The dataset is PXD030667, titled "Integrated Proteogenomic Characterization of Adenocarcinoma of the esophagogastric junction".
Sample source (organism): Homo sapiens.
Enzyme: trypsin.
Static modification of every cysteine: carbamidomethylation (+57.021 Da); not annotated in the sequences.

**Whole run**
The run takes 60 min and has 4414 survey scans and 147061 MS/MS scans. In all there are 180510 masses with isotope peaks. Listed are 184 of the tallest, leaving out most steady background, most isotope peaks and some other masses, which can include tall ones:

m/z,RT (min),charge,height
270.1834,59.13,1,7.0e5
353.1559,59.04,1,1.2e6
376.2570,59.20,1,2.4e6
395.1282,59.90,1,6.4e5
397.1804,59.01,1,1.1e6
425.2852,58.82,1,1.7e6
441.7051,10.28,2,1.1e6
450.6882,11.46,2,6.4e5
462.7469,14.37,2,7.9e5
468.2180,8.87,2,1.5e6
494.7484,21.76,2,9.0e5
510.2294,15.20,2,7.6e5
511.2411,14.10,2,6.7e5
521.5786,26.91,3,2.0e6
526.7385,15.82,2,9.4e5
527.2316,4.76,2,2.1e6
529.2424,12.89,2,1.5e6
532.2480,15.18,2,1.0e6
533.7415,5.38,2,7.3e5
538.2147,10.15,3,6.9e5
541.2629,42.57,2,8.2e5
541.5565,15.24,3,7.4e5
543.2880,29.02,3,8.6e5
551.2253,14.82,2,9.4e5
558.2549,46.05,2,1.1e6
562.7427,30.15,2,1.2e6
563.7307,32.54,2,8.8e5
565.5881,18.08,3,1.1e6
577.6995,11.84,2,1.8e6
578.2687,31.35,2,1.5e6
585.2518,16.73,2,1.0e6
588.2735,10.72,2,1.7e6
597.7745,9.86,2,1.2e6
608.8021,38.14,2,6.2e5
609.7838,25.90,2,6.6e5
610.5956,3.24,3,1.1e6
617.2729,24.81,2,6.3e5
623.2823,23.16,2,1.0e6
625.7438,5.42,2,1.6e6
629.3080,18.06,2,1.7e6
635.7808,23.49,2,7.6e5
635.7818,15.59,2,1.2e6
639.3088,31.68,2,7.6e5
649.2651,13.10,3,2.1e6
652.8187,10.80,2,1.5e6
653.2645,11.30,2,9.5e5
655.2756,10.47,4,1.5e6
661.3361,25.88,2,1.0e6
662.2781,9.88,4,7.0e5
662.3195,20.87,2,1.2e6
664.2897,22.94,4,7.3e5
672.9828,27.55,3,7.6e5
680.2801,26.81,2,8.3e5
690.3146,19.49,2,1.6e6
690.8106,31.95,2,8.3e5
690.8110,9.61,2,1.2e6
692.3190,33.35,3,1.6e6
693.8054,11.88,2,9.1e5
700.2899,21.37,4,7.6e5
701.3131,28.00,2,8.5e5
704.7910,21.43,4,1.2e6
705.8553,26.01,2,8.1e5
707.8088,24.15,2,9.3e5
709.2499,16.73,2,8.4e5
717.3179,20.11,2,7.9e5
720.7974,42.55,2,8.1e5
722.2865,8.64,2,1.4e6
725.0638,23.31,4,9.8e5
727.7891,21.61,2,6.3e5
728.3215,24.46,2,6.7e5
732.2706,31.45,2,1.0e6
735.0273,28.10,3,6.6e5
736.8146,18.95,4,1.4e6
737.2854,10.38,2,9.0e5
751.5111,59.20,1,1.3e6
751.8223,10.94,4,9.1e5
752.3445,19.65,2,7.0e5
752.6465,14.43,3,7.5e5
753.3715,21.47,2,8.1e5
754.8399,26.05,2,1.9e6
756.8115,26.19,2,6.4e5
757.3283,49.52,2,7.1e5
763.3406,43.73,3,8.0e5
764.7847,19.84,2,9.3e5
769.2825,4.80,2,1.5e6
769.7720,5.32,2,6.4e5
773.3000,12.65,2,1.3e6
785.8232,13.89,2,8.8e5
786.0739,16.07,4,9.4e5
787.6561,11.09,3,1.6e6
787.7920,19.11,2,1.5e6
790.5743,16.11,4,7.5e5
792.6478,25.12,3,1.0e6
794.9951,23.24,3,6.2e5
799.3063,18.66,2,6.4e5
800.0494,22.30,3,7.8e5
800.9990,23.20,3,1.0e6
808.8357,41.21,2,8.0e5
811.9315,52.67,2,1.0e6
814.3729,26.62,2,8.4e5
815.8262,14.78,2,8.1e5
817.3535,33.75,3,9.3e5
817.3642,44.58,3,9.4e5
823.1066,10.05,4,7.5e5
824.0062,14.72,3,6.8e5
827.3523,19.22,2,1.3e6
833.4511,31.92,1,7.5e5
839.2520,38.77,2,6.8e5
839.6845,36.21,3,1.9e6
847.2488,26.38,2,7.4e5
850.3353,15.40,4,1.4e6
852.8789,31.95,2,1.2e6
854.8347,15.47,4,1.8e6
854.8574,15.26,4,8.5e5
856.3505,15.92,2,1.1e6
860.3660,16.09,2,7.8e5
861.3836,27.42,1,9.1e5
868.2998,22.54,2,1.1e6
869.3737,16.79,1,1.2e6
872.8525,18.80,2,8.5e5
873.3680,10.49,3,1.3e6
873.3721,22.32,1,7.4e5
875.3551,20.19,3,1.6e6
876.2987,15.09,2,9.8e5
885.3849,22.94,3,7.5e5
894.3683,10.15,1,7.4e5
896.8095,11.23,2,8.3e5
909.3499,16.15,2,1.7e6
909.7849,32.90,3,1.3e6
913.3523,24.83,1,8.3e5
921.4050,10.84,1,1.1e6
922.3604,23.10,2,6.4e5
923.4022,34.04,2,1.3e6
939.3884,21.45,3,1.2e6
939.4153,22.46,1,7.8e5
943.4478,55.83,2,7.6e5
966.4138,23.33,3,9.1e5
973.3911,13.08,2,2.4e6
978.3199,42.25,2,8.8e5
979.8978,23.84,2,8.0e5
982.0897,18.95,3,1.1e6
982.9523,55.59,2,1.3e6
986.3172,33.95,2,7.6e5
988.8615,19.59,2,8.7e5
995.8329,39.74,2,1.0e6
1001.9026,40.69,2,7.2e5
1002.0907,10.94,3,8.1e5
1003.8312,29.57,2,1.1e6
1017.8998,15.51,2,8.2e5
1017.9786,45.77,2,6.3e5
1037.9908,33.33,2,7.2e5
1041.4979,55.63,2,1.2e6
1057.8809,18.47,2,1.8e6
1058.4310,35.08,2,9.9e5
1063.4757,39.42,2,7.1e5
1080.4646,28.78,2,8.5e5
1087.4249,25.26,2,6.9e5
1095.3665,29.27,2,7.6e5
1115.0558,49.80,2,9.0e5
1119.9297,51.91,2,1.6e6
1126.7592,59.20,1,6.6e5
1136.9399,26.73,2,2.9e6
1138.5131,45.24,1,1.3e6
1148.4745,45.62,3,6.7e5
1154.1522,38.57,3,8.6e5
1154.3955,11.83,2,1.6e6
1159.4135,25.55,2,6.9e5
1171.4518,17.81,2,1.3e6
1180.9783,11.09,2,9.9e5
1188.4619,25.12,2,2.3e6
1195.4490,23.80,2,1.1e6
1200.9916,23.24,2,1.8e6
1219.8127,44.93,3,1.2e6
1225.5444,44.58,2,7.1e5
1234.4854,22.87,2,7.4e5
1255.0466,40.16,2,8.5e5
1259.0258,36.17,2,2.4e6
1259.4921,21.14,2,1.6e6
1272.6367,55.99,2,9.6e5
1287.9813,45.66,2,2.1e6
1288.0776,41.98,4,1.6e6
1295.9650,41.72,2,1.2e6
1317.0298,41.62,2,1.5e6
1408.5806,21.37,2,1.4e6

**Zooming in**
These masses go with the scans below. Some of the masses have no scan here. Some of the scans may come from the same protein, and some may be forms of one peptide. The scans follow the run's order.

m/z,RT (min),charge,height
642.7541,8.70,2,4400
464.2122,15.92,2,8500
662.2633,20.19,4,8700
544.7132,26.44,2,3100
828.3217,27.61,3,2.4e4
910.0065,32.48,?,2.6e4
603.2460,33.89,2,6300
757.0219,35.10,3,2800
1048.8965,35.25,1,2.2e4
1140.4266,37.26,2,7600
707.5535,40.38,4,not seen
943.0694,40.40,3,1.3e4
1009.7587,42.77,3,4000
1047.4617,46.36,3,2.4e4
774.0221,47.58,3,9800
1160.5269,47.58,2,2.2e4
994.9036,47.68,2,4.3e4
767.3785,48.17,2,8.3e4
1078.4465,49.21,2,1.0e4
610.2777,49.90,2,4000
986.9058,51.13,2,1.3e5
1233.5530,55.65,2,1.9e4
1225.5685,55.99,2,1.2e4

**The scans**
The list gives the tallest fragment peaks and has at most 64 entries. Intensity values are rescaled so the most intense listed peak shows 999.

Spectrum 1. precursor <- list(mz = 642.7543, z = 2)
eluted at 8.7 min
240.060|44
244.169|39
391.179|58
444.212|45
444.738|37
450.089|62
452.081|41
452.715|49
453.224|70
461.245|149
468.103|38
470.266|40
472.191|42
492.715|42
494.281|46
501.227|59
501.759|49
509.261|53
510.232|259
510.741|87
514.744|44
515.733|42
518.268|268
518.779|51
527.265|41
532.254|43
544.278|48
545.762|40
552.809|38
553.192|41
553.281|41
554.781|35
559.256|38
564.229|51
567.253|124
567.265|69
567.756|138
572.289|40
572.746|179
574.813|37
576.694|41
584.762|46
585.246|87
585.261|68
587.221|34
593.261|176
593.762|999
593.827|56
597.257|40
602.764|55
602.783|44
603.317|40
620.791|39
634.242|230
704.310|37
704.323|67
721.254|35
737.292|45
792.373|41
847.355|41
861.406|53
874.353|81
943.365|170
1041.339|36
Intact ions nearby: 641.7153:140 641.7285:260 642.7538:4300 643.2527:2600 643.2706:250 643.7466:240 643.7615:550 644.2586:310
Explained peaks: none
Potential peptides: unknown

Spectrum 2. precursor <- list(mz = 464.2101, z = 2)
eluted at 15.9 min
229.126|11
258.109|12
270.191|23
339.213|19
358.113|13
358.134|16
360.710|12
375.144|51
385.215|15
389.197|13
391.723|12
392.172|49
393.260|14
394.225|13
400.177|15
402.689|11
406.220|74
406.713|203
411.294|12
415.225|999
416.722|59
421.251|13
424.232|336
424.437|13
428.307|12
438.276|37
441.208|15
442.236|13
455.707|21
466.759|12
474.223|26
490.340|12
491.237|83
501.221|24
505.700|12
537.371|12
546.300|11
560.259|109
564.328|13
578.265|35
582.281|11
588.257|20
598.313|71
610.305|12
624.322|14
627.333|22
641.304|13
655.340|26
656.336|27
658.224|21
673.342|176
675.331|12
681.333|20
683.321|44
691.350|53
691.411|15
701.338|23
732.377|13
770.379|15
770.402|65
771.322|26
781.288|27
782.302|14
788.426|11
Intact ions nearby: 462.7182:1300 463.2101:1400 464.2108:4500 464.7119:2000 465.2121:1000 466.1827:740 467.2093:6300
Explained peaks: [(270.19, "b2"), (339.21, "b3-H3PO4"), (375.14, "y3-NH3"), (392.17, "y3"), (415.23, "prec-H3PO4^2"), (438.28, "b4-H3PO4"), (455.71, "prec-NH3^2"), (491.24, "y4"), (560.26, "y5-H3PO4"), (598.31, "b5-H3PO4"), (655.34, "b6-H3PO4"), (673.34, "y6-H3PO4"), (771.32, "y6")]
Potential peptides:
1. RLS[Phospho]VCGR (firm, 99%)

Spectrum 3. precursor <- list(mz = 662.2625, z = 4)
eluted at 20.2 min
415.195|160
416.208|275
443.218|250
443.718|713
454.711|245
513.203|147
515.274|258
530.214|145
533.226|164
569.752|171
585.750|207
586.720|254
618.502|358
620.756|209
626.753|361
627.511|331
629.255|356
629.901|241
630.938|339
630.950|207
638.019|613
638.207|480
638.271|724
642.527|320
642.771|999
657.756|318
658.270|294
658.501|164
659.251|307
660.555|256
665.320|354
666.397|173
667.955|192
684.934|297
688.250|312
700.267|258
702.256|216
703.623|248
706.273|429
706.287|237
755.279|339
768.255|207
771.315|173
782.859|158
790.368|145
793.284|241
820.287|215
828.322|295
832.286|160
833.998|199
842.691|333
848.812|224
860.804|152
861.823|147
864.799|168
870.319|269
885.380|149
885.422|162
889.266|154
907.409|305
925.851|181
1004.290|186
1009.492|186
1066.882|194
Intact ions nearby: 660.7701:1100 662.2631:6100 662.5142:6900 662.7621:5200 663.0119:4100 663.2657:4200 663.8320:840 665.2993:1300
Explained peaks: none
Potential peptides: no confident match

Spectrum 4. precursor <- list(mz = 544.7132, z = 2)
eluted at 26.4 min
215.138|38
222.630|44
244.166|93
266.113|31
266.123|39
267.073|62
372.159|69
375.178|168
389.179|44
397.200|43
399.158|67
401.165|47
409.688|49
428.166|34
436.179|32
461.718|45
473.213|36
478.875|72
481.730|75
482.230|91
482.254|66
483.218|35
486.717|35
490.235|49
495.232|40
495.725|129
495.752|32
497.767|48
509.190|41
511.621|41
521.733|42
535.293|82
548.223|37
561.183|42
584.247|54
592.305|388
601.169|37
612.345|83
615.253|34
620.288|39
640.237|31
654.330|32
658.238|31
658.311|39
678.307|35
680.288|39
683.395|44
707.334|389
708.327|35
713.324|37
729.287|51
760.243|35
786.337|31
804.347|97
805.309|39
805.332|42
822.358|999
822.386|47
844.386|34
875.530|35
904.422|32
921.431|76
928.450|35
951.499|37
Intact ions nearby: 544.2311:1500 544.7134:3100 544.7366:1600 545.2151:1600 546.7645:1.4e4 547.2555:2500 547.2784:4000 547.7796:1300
Explained peaks: [(244.17, "y2"), (267.07, "b2"), (389.18, "int(GSFP)"), (399.16, "b4-H3PO4"), (495.73, "prec-H3PO4^2"), (535.29, "y5"), (592.31, "y6"), (707.33, "y7"), (804.35, "y8-H2O"), (805.33, "y8-NH3"), (822.36, "y8"), (921.43, "y9")]
Potential peptides:
1. S[Phospho]VDDGGSFPK (firm, 99%)

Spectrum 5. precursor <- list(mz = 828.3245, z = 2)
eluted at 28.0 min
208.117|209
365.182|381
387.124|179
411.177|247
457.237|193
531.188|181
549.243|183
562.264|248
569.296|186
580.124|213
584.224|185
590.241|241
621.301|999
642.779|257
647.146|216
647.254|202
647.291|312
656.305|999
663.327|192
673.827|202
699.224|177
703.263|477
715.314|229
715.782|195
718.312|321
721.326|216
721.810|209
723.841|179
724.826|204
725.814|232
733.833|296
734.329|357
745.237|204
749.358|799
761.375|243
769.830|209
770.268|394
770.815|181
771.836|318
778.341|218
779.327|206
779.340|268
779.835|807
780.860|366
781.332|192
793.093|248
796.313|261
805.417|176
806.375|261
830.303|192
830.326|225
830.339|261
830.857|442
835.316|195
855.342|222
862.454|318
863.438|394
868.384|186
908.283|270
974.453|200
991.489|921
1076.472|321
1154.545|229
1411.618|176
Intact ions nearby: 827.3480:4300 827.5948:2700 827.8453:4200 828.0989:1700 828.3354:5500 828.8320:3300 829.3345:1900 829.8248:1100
Explained peaks: [(365.18, "y3"), (621.30, "y5"), (647.15, "b5-H2O"), (656.31, "y11-NH3^2"), (749.36, "y6"), (779.34, "prec-H3PO4^2"), (862.45, "y7"), (974.45, "y8-NH3"), (991.49, "y8"), (1154.55, "y9")]
Potential peptides:
1. S[Phospho]CSSYELQQQSMK (good, 85%)
2. SCS[Phospho]SYELQQQSMK (speculative, 10%)
The site of the modification is ambiguous.

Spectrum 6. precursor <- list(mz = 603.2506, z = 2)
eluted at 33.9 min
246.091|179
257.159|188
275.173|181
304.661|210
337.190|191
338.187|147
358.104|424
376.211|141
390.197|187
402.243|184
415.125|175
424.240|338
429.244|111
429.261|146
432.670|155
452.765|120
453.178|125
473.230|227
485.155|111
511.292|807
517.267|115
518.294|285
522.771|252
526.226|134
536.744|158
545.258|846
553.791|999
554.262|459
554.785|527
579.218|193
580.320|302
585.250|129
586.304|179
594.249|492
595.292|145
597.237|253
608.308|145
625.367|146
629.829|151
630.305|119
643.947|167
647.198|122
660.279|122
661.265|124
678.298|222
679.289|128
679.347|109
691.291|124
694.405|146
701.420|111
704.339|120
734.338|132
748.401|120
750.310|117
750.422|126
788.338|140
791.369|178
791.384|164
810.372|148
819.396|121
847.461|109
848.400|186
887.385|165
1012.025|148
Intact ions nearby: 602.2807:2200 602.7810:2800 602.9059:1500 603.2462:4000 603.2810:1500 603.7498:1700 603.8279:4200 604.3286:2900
Explained peaks: none
Potential peptides: none found

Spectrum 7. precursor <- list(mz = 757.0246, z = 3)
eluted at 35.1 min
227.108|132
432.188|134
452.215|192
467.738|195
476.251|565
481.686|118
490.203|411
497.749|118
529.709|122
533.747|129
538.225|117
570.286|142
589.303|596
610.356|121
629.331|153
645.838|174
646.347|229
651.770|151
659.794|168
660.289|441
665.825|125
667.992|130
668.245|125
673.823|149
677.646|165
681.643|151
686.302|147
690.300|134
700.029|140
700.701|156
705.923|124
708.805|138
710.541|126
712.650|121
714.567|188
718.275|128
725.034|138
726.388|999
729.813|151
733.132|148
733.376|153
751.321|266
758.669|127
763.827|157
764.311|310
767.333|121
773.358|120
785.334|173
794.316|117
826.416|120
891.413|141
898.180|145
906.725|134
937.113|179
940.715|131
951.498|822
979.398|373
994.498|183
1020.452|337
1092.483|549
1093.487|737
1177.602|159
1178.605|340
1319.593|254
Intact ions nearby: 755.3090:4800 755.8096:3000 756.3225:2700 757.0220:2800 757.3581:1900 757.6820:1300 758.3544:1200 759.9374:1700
Explained peaks: [(452.22, "int(PEPQ)"), (467.74, "y9-NH3^2"), (476.25, "y9^2"), (481.69, "b8-NH3^2"), (490.20, "b8^2"), (497.75, "b9-H3PO4^2"), (538.23, "b9-NH3^2"), (589.30, "y11^2"), (629.33, "y6"), (645.84, "y12^2"), (659.79, "b11^2"), (726.39, "y7"), (763.83, "b13-NH3^2"), (951.50, "y9"), (979.40, "b8"), (994.50, "b9-H3PO4"), (1092.48, "b9"), (1093.49, "b9 13C"), (1177.60, "y11")]
Potential peptides:
1. NAS[Phospho]RENLNLPEPQPATGQPR (good, 90%)

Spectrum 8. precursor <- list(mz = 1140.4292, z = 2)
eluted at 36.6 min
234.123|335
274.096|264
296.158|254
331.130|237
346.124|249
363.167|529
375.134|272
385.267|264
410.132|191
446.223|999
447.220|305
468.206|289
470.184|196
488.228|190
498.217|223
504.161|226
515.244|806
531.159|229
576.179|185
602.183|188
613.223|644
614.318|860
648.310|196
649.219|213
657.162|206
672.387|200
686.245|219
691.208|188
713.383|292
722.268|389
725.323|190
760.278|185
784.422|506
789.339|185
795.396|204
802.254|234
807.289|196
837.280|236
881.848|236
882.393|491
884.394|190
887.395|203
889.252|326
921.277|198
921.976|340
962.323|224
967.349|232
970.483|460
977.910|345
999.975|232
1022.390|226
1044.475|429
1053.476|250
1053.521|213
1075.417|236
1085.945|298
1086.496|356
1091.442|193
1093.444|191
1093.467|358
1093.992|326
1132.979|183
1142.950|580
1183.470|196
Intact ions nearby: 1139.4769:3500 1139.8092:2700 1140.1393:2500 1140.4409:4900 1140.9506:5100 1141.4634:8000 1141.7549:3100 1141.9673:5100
Explained peaks: [(234.12, "a2"), (346.12, "int(TDE)"), (363.17, "b3"), (446.22, "y4"), (515.24, "y5-H3PO4"), (613.22, "y5"), (614.32, "y6-H3PO4"), (713.38, "y7-H3PO4"), (722.27, "b6"), (784.42, "y8-H3PO4"), (837.28, "b7"), (882.39, "y8"), (970.48, "y10-H3PO4"), (1091.44, "prec-H3PO4^2"), (1183.47, "y11")]
Potential peptides:
1. FNTDEDDMEDGEAVVS[Phospho]PSDK (firm, 99%)

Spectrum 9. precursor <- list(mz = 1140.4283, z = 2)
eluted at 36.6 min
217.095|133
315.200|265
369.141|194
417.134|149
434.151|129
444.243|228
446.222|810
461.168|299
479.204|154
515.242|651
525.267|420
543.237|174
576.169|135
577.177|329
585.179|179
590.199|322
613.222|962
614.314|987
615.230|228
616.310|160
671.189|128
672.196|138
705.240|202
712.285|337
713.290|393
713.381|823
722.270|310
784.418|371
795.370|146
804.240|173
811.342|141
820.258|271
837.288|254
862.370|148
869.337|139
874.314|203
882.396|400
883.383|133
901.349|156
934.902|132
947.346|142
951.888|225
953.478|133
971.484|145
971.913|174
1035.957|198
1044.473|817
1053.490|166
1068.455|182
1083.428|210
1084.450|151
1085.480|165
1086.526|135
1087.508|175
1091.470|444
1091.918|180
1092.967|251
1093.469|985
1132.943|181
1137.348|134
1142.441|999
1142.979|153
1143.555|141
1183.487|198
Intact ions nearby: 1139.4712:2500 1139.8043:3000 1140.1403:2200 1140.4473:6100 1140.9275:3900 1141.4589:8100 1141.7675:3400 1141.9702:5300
The same precursor as scan 8 and at about the same time. The peaks in common include scan 8's b6, b7, y4, y5, y8 and y11.
Explained peaks: [(446.22, "y4"), (461.17, "b4-NH3"), (515.24, "y5-H3PO4"), (590.20, "b5-NH3"), (613.22, "y5"), (614.31, "y6-H3PO4"), (705.24, "b6-NH3"), (712.29, "y6"), (713.29, "y13-H2O^2"), (713.38, "y7-H3PO4"), (722.27, "b6"), (784.42, "y8-H3PO4"), (820.26, "b7-NH3"), (837.29, "b7"), (882.40, "y8"), (1068.46, "y10"), (1183.49, "y11")]
Potential peptides:
1. FNTDEDDMEDGEAVVS[Phospho]PSDK (good, 90%)

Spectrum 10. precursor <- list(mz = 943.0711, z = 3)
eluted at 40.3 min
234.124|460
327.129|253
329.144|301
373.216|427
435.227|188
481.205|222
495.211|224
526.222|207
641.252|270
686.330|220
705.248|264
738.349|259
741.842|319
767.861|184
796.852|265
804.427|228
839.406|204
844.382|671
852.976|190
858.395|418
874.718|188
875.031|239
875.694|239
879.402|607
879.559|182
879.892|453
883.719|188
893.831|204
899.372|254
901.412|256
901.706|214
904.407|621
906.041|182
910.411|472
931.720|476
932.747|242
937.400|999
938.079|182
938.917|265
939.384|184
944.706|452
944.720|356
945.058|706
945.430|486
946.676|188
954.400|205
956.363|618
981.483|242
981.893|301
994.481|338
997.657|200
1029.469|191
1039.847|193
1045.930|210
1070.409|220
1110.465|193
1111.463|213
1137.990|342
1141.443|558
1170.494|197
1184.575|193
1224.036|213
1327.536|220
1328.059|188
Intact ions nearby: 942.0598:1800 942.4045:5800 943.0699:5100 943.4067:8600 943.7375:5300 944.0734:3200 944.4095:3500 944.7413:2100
Explained peaks: [(373.22, "y3"), (495.21, "b4"), (741.84, "b12^2"), (858.40, "y8-H3PO4"), (879.40, "b15^2"), (910.41, "prec-H3PO4^3"), (937.40, "prec-NH3^3"), (956.36, "y8"), (981.89, "y17^2"), (994.48, "b8"), (1029.47, "b18^2"), (1045.93, "y18^2"), (1070.41, "y9"), (1110.47, "y19^2"), (1141.44, "y10"), (1327.54, "y12-H2O")]
Potential peptides:
1. LHDELEKEPFEDGFANGEEST[Phospho]PTR (tentative, 50%)
2. LHDELEKEPFEDGFANGEES[Phospho]TPTR (tentative, 40%)
The site of the modification is ambiguous.

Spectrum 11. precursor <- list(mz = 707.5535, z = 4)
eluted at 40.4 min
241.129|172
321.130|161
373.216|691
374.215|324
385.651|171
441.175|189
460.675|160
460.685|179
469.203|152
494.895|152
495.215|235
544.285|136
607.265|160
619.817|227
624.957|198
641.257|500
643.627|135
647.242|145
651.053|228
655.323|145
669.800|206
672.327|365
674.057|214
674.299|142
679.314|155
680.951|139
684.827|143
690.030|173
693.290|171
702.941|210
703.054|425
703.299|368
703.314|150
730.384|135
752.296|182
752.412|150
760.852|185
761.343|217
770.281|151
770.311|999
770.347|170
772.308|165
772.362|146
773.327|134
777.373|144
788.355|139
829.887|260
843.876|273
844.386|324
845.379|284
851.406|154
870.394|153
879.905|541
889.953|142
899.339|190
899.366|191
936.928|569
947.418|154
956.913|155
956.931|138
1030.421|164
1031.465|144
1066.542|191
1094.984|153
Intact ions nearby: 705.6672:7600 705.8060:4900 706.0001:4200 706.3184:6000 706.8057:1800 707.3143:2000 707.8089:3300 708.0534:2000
Explained peaks: [(321.13, "y5^2"), (373.22, "y3"), (385.65, "y6^2"), (441.18, "y7-H2O^2"), (494.90, "b12^3"), (495.22, "b4"), (619.82, "b10^2"), (641.26, "y5"), (643.63, "b17^3"), (672.33, "y6-H3PO4"), (703.05, "prec-H2O^4"), (703.30, "prec-NH3^4"), (752.30, "y6-H2O"), (761.34, "b13-H2O^2"), (770.31, "y6"), (770.35, "b13^2"), (843.88, "b14^2"), (870.39, "b15-H2O^2"), (899.34, "y7")]
Potential peptides:
1. LHDELEKEPFEDGFANGEEST[Phospho]PTR (fair, 65%)
2. LHDELEKEPFEDGFANGEES[Phospho]TPTR (speculative, 15%)
3. none of these (speculative, 20%)
The site of the modification is ambiguous.

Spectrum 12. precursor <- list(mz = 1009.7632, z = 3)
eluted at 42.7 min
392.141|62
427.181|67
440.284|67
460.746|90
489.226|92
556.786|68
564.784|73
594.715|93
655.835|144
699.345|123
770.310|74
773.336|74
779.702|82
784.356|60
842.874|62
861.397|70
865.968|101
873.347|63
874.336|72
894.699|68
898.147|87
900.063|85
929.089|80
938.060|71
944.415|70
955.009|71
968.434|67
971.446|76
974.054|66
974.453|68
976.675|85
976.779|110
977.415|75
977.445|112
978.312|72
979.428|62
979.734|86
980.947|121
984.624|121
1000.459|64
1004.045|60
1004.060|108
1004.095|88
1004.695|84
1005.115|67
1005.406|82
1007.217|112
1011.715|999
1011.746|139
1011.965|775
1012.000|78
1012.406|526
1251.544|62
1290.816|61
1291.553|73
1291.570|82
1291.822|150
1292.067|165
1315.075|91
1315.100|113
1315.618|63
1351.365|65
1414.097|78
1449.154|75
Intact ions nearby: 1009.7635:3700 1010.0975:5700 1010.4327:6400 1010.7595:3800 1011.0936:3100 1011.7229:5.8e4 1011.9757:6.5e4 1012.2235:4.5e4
Explained peaks: [(770.31, "y6"), (784.36, "b13^2"), (861.40, "b15-H2O^2"), (979.43, "b17^2"), (1004.10, "prec-NH3^3"), (1414.10, "y24^2")]
Potential peptides:
1. AELHDELEKEPFEDGFANGEEST[Phospho]PTR (speculative, 25%)
2. AELHDELEKEPFEDGFANGEES[Phospho]TPTR (speculative, 15%)
3. none of these (tentative, 60%)
The site of the modification is ambiguous.

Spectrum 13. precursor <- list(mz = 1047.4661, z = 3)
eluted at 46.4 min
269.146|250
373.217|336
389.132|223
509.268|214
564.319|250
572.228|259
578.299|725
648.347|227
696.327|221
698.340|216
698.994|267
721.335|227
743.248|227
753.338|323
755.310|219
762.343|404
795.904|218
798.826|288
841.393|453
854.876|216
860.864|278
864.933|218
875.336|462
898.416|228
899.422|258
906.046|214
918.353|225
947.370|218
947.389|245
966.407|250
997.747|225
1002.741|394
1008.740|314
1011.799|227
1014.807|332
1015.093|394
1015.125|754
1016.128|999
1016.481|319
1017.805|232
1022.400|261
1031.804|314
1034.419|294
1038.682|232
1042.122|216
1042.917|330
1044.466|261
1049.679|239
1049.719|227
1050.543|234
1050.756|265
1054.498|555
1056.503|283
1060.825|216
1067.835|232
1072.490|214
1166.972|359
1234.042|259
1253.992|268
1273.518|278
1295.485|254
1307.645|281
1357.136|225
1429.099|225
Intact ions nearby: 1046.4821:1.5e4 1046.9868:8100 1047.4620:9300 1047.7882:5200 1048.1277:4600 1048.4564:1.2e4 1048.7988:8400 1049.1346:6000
Explained peaks: [(373.22, "y3"), (564.32, "b5"), (898.42, "b15^2"), (1014.81, "prec-H3PO4^3"), (1307.65, "b11")]
Potential peptides:
1. LAELHDELEKEPFEDGFANGEES[Phospho]TPTR (speculative, 15%)
2. LAELHDELEKEPFEDGFANGEEST[Phospho]PTR (speculative, 15%)
3. none of these (fair, 70%)
The site of the modification is ambiguous.

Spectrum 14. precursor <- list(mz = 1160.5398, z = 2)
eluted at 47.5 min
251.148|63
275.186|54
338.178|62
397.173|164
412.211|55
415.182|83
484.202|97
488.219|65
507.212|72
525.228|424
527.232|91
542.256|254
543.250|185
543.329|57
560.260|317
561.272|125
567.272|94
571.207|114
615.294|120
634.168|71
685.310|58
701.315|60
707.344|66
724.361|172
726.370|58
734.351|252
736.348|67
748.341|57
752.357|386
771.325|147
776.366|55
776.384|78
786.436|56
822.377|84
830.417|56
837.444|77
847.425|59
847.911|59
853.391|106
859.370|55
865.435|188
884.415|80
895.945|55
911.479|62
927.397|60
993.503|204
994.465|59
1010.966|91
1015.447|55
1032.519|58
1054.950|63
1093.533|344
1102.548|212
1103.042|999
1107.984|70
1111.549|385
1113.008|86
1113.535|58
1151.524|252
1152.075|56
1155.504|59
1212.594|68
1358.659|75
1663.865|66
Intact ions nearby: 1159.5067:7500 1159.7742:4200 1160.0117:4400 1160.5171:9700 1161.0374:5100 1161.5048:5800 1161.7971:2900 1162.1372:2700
Explained peaks: [(397.17, "b4-H2O"), (415.18, "b4"), (560.26, "y5-H3PO4"), (571.21, "y4"), (615.29, "b6"), (724.36, "a7"), (734.35, "b7-H2O"), (752.36, "b7"), (771.33, "y6"), (776.37, "y13-NH3^2"), (786.44, "y7-H3PO4"), (837.44, "a8"), (847.43, "b8-H2O"), (847.91, "y15-H3PO4^2"), (853.39, "y14^2"), (865.44, "b8"), (884.42, "y7"), (993.50, "b9"), (1010.97, "y17^2"), (1032.52, "b10-H2O"), (1111.55, "prec-H3PO4^2"), (1151.52, "prec-H2O^2")]
Potential peptides:
1. EGLDISHLQGQEELLSS[Phospho]QEK (good, 90%)
2. EGLDISHLQGQEELLS[Phospho]SQEK (speculative, 10%)
The site of the modification is ambiguous.

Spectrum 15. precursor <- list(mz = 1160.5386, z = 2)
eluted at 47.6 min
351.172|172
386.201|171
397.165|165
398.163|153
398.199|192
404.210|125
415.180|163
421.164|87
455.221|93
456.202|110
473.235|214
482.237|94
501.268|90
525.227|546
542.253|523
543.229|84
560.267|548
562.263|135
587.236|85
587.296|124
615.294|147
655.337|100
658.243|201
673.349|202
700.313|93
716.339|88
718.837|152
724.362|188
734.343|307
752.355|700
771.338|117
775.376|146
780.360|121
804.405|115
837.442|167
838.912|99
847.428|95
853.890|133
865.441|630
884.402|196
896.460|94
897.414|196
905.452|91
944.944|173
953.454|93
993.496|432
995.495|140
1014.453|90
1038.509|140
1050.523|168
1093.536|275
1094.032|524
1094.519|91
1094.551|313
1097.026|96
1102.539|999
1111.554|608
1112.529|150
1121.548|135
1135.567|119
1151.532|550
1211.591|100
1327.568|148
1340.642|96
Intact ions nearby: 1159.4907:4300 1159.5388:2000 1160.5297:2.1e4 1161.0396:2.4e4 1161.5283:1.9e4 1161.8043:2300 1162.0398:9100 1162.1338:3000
The same precursor as scan 14 and at about the same time. Shared peaks include scan 14's b4, b6, b7, b8, b9, y6 and y7.
Explained peaks: [(386.20, "y3-H2O"), (397.17, "b4-H2O"), (404.21, "y3"), (415.18, "b4"), (473.24, "y4-H3PO4"), (560.27, "y5-H3PO4"), (615.29, "b6"), (658.24, "y5"), (673.35, "y6-H3PO4"), (718.84, "b13^2"), (724.36, "a7"), (734.34, "b7-H2O"), (752.36, "b7"), (771.34, "y6"), (775.38, "b14^2"), (804.41, "y14-H3PO4^2"), (837.44, "a8"), (847.43, "b8-H2O"), (865.44, "b8"), (884.40, "y7"), (944.94, "y16-NH3^2"), (953.45, "y16^2"), (993.50, "b9"), (1014.45, "b18-NH3^2"), (1038.51, "b19-H3PO4^2"), (1050.52, "b10"), (1111.55, "prec-H3PO4^2"), (1151.53, "prec-H2O^2"), (1327.57, "y11")]
Potential peptides:
1. EGLDISHLQGQEELLSS[Phospho]QEK (good, 95%)

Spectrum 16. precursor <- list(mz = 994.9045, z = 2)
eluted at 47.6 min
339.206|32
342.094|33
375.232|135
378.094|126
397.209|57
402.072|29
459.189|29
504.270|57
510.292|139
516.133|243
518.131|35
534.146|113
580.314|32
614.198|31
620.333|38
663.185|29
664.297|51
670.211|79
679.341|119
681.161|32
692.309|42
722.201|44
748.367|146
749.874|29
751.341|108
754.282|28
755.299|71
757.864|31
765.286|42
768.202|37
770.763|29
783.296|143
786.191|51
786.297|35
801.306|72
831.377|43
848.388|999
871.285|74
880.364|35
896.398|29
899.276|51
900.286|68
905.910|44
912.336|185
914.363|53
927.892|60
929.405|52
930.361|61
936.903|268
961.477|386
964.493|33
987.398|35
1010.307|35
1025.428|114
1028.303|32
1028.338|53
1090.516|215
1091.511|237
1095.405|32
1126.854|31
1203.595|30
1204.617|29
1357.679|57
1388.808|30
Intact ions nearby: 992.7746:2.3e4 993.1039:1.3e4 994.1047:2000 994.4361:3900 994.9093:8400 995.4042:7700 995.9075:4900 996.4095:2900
Explained peaks: [(375.23, "y3"), (378.09, "b3"), (397.21, "int(PGLE)"), (402.07, "int(M[Oxidation]SS[Phospho])"), (504.27, "y4"), (510.29, "int(PGLEL)"), (534.15, "b5-H3PO4"), (664.30, "y5"), (679.34, "y12^2"), (722.20, "b7-CH4SO"), (751.34, "y6"), (768.20, "b7-H2O"), (786.19, "b7"), (801.31, "b8-H3PO4"), (831.38, "y7-NH3"), (848.39, "y7"), (871.29, "a8"), (899.28, "b8"), (930.36, "b9-H3PO4"), (961.48, "y8"), (1010.31, "b9-H2O"), (1028.34, "b9"), (1090.52, "y9"), (1091.51, "y9 13C"), (1203.60, "y10"), (1357.68, "y12")]
Potential peptides:
1. DDM[Oxidation]SS[Phospho]PGLELPSCELSR (fair, 75%)
2. DDM[Oxidation]S[Phospho]SPGLELPSCELSR (speculative, 20%)
The site of the modification is ambiguous.

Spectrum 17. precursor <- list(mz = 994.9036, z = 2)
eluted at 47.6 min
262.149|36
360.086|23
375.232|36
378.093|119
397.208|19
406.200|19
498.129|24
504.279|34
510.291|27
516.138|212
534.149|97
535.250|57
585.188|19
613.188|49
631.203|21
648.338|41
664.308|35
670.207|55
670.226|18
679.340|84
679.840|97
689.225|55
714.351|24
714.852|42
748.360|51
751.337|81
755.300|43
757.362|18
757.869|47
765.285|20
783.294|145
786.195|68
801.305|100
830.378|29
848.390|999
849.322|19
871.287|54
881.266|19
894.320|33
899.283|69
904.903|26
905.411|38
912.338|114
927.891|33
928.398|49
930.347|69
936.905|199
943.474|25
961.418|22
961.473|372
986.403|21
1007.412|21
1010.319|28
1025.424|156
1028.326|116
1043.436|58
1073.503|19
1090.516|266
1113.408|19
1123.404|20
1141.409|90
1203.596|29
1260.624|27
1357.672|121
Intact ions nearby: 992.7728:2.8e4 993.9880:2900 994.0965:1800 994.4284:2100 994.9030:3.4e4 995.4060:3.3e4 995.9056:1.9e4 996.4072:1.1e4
Explained peaks: [(262.15, "y2"), (360.09, "b3-H2O"), (375.23, "y3"), (378.09, "b3"), (397.21, "int(PGLE)"), (504.28, "y4"), (510.29, "int(PGLEL)"), (534.15, "b5-H3PO4"), (631.20, "b6-H3PO4"), (664.31, "y5"), (679.34, "y12^2"), (679.84, "y12^2 13C"), (751.34, "y6"), (757.36, "y14-H3PO4^2"), (786.20, "b7"), (801.31, "b8-H3PO4"), (830.38, "y7-H2O"), (848.39, "y7"), (871.29, "a8"), (881.27, "b8-H2O"), (899.28, "b8"), (930.35, "b9-H3PO4"), (943.47, "y8-H2O"), (961.47, "y8"), (1010.32, "b9-H2O"), (1028.33, "b9"), (1043.44, "b10-H3PO4"), (1073.50, "y9-NH3"), (1090.52, "y9"), (1113.41, "a10"), (1123.40, "b10-H2O"), (1141.41, "b10"), (1203.60, "y10"), (1260.62, "y11"), (1357.67, "y12")]
Potential peptides:
1. DDM[Oxidation]SS[Phospho]PGLELPSCELSR (fair, 75%)
2. DDM[Oxidation]S[Phospho]SPGLELPSCELSR (speculative, 25%)
The site of the modification is ambiguous.

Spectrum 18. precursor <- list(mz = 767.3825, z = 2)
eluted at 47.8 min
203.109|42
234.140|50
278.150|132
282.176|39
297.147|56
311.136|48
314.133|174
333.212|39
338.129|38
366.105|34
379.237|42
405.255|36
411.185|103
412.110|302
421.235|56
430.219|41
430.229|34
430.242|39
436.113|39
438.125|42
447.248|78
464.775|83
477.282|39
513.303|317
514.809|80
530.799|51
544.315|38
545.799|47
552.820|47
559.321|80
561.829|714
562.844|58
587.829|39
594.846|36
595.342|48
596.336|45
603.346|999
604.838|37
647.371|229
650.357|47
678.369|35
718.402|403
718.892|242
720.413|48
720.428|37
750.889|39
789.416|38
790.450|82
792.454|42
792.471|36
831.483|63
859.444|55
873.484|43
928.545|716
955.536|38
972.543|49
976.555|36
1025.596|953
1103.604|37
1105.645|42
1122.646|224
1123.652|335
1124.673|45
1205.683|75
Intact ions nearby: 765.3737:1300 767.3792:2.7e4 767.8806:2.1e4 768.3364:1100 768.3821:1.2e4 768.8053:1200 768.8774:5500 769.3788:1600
Explained peaks: [(314.13, "b3-H3PO4"), (333.21, "y3"), (411.19, "b4-H3PO4"), (412.11, "b3"), (430.23, "y4-NH3"), (447.25, "y4"), (464.78, "y9^2"), (513.30, "y10^2"), (552.82, "y11-H2O^2"), (561.83, "y11^2"), (596.34, "int(PLASLN)"), (603.35, "y12-H3PO4^2"), (647.37, "y6"), (718.40, "y7"), (789.42, "b8-H3PO4"), (831.48, "y8"), (928.55, "y9"), (1025.60, "y10"), (1122.65, "y11"), (1205.68, "y12-H3PO4")]
Potential peptides:
1. TET[Phospho]PPPLASLNVSK (firm, 98%)

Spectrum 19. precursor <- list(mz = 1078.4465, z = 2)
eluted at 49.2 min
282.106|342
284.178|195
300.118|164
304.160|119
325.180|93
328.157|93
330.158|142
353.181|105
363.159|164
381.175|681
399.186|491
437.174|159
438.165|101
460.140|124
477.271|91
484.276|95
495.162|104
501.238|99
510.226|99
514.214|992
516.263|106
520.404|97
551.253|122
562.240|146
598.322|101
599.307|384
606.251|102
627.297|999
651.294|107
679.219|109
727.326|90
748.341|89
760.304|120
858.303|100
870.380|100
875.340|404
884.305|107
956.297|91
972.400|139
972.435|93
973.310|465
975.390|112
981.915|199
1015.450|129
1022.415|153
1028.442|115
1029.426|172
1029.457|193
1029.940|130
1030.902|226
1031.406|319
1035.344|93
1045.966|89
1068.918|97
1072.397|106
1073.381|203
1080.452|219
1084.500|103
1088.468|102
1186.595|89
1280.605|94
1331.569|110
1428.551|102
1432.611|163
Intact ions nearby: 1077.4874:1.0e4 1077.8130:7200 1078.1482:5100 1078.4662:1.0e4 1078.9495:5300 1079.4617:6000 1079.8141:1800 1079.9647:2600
Explained peaks: [(282.11, "b3-H2O"), (300.12, "b3"), (304.16, "y2"), (381.18, "b4-H2O"), (399.19, "b4"), (514.21, "b5"), (562.24, "y4"), (627.30, "b6"), (760.30, "y6-H3PO4"), (875.34, "y7-H3PO4"), (956.30, "y7-NH3"), (972.40, "y16^2"), (973.31, "y7"), (1029.46, "prec-H3PO4^2"), (1084.50, "b10"), (1280.61, "b12-H2O"), (1428.55, "y11")]
Potential peptides:
1. DPSVDITQDLVDES[Phospho]EEER (firm, 99%)

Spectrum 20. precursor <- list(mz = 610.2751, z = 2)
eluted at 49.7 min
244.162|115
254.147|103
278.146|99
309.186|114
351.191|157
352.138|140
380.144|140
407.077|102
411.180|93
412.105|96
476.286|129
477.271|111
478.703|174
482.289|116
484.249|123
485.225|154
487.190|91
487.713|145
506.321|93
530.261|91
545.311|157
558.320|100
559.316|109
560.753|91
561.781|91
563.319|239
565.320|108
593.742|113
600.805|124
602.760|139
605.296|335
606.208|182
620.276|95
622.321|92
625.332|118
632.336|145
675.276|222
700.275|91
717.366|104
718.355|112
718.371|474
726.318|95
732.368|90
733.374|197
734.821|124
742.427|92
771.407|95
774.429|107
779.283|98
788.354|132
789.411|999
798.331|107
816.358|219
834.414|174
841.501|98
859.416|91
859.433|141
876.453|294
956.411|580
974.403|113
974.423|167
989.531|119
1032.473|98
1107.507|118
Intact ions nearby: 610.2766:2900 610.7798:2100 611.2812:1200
Explained peaks: [(411.18, "b4-H3PO4"), (412.11, "b3"), (476.29, "int(PPPLA)"), (563.32, "int(PPPLAS)"), (605.30, "b6-H3PO4"), (606.21, "b5"), (718.37, "b7-H3PO4"), (788.35, "a7"), (789.41, "b8-H3PO4"), (798.33, "b7-H2O"), (816.36, "b7"), (876.45, "b9-H3PO4"), (956.41, "b9-H2O"), (974.42, "b9"), (989.53, "b10-H3PO4")]
Potential peptides:
1. TET[Phospho]PPPLASLN (tentative, 60%)
2. T[Phospho]ETPPPLASLN (speculative, 35%)
The site of the modification is ambiguous.

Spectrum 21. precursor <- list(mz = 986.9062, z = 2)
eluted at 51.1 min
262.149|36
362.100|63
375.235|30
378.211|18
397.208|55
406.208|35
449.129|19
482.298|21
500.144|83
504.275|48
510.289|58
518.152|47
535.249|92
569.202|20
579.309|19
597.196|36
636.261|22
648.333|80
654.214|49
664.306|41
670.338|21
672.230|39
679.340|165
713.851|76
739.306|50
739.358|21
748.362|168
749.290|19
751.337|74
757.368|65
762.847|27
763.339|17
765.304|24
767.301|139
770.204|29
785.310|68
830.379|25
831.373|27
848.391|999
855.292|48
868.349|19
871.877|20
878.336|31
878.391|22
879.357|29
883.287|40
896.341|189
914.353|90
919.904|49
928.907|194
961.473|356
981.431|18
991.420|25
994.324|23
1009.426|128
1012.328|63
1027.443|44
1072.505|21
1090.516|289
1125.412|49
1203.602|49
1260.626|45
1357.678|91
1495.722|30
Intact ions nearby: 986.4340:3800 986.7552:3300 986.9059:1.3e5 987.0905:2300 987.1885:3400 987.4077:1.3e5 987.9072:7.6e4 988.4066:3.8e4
Explained peaks: [(262.15, "y2"), (362.10, "b3"), (375.24, "y3"), (397.21, "int(PGLE)"), (449.13, "b4"), (504.28, "y4"), (510.29, "int(PGLEL)"), (518.15, "b5-H3PO4"), (664.31, "y5"), (670.34, "y12-H2O^2"), (672.23, "b7-H3PO4"), (679.34, "y12^2"), (713.85, "y13-H3PO4^2"), (751.34, "y6"), (757.37, "y14-H3PO4^2"), (770.20, "b7"), (785.31, "b8-H3PO4"), (830.38, "y7-H2O"), (848.39, "y7"), (855.29, "a8"), (871.88, "y15^2"), (883.29, "b8"), (914.35, "b9-H3PO4"), (961.47, "y8"), (994.32, "b9-H2O"), (1012.33, "b9"), (1027.44, "b10-H3PO4"), (1072.51, "y9-H2O"), (1090.52, "y9"), (1125.41, "b10"), (1203.60, "y10"), (1260.63, "y11"), (1357.68, "y12")]
Potential peptides:
1. DDMSS[Phospho]PGLELPSCELSR (firm, 99%)

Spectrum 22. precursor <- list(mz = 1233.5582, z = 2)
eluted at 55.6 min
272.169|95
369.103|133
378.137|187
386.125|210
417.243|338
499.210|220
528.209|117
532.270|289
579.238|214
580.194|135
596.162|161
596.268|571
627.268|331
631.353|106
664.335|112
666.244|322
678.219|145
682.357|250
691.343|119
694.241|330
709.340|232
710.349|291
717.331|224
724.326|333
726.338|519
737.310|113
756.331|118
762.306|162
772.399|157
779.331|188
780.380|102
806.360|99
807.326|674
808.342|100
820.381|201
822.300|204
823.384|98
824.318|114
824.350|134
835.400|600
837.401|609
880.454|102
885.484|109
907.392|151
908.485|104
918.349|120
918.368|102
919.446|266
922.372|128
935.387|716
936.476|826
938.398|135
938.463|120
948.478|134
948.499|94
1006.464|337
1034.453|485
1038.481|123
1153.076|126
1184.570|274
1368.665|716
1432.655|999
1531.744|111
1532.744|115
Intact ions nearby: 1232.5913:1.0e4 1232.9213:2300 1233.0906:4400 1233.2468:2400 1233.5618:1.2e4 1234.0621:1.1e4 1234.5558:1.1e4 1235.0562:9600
Explained peaks: [(378.14, "b3"), (417.24, "y3"), (532.27, "y4"), (580.19, "b5"), (596.27, "b6-H3PO4"), (666.24, "a6"), (694.24, "b6"), (709.34, "b7-H3PO4"), (779.33, "a7"), (807.33, "b7"), (835.40, "y7"), (837.40, "b8-H3PO4"), (907.39, "a8"), (918.37, "b8-NH3"), (935.39, "b8"), (936.48, "b9-H3PO4"), (948.48, "y8"), (1034.45, "b9"), (1184.57, "prec-H3PO4^2"), (1368.67, "y12-CH4SO"), (1432.66, "y12"), (1531.74, "y13"), (1532.74, "y13 13C")]
Potential peptides:
1. LPS[Phospho]SDNLQVPEEELGM[Oxidation]VDLER (tentative, 60%)
2. LPSS[Phospho]DNLQVPEEELGM[Oxidation]VDLER (tentative, 40%)
The site of the modification is ambiguous.

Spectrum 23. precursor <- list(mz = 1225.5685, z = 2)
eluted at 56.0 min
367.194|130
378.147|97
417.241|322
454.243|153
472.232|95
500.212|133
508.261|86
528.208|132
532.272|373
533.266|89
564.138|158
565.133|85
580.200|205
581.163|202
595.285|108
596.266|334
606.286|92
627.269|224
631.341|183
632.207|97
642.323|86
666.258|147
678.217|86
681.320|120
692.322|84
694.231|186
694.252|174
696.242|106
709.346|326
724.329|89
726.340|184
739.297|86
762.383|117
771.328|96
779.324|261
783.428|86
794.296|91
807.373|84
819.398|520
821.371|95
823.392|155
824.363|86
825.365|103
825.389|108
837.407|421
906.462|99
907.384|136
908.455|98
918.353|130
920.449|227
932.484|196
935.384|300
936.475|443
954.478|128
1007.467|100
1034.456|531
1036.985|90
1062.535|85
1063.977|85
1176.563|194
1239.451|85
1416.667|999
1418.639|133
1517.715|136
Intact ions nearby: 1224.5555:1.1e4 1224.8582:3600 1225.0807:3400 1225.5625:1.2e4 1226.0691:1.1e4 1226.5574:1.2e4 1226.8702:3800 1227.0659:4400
Explained peaks: [(367.19, "b4-H3PO4"), (378.15, "b3"), (417.24, "y3"), (532.27, "y4"), (580.20, "b5"), (581.16, "int(PS[Phospho]SDN)"), (596.27, "b6-H3PO4"), (631.34, "y5"), (694.25, "b6"), (709.35, "b7-H3PO4"), (762.38, "y6"), (819.40, "y7"), (837.41, "b8-H3PO4"), (918.35, "b8-NH3"), (932.48, "y8"), (935.38, "b8"), (936.48, "b9-H3PO4"), (1034.46, "b9"), (1036.99, "y18^2"), (1176.56, "prec-H3PO4^2"), (1416.67, "y12")]
Potential peptides:
1. LPS[Phospho]SDNLQVPEEELGMVDLER (fair, 70%)
2. LPSS[Phospho]DNLQVPEEELGMVDLER (speculative, 25%)
The site of the modification is ambiguous.

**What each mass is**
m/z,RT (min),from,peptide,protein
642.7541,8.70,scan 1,unlabelled,-
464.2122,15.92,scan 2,RLS[Phospho]VCGR,PCDH12
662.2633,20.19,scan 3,unlabelled,-
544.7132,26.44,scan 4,S[Phospho]VDDGGSFPK,CHRM3
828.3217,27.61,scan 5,S[Phospho]CSSYELQQQSMK (site uncertain),CHRM3
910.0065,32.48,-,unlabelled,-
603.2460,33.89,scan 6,unlabelled,-
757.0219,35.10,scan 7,NAS[Phospho]RENLNLPEPQPATGQPR,PCDH12
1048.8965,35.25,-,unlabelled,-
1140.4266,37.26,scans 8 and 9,FNTDEDDMEDGEAVVS[Phospho]PSDK,PPP4R3A
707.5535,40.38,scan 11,LHDELEKEPFEDGFANGEEST[Phospho]PTR (uncertain),"SLC12A2, if the peptide is right"
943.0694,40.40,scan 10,LHDELEKEPFEDGFANGEEST[Phospho]PTR (site uncertain),SLC12A2
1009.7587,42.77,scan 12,AELHDELEKEPFEDGFANGEEST[Phospho]PTR (only a guess),"SLC12A2, if the peptide is right"
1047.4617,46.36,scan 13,LAELHDELEKEPFEDGFANGEES[Phospho]TPTR (only a guess),"SLC12A2, if the peptide is right"
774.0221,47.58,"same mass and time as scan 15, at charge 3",EGLDISHLQGQEELLSS[Phospho]QEK,SLC12A2
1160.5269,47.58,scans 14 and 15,EGLDISHLQGQEELLSS[Phospho]QEK,SLC12A2
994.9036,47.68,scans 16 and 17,DDM[Oxidation]SS[Phospho]PGLELPSCELSR (site uncertain),PPP4R3A
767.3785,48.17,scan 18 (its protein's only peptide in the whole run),TET[Phospho]PPPLASLNVSK,LSM12 (rests on one peptide)
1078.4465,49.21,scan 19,DPSVDITQDLVDES[Phospho]EEER,PPP4R3A
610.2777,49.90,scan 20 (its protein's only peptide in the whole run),TET[Phospho]PPPLASLN (site uncertain),LSM12 (rests on one peptide)
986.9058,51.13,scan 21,DDMSS[Phospho]PGLELPSCELSR,PPP4R3A
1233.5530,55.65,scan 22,LPS[Phospho]SDNLQVPEEELGM[Oxidation]VDLER (site uncertain),CHRM3
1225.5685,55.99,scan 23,LPS[Phospho]SDNLQVPEEELGMVDLER (site uncertain),CHRM3

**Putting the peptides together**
- Scans 2 and 7: 2 peptides of Protocadherin-12 (PCDH12, Q9NPG4). These scans cover residues 857-876 and 1138-1144 of its 1184 residues.
- Scans 4, 5, 22 and 23: 3 peptides of Muscarinic acetylcholine receptor M3 (CHRM3, P20309). These scans cover residues 289-301, 383-403 and 413-422 of its 590 residues.
- Scans 8, 9, 16, 17, 19 and 21: 3 peptides of Serine/threonine-protein phosphatase 4 regulatory subunit 3A (PPP4R3A, Q6IN85). These scans cover residues 104-121, 123-139 and 683-702 of its 833 residues.
- Scans 10, 14 and 15: 2 peptides of Solute carrier family 12 member 2 (SLC12A2, P55011). These scans cover residues 246-269 and 924-943 of its 1212 residues. Scans 11, 12 and 13 may belong here too.
- Scans 18 and 20: 2 peptides of Protein LSM12 (LSM12, Q3MHD2). These scans cover residues 73-86 of its 195 residues.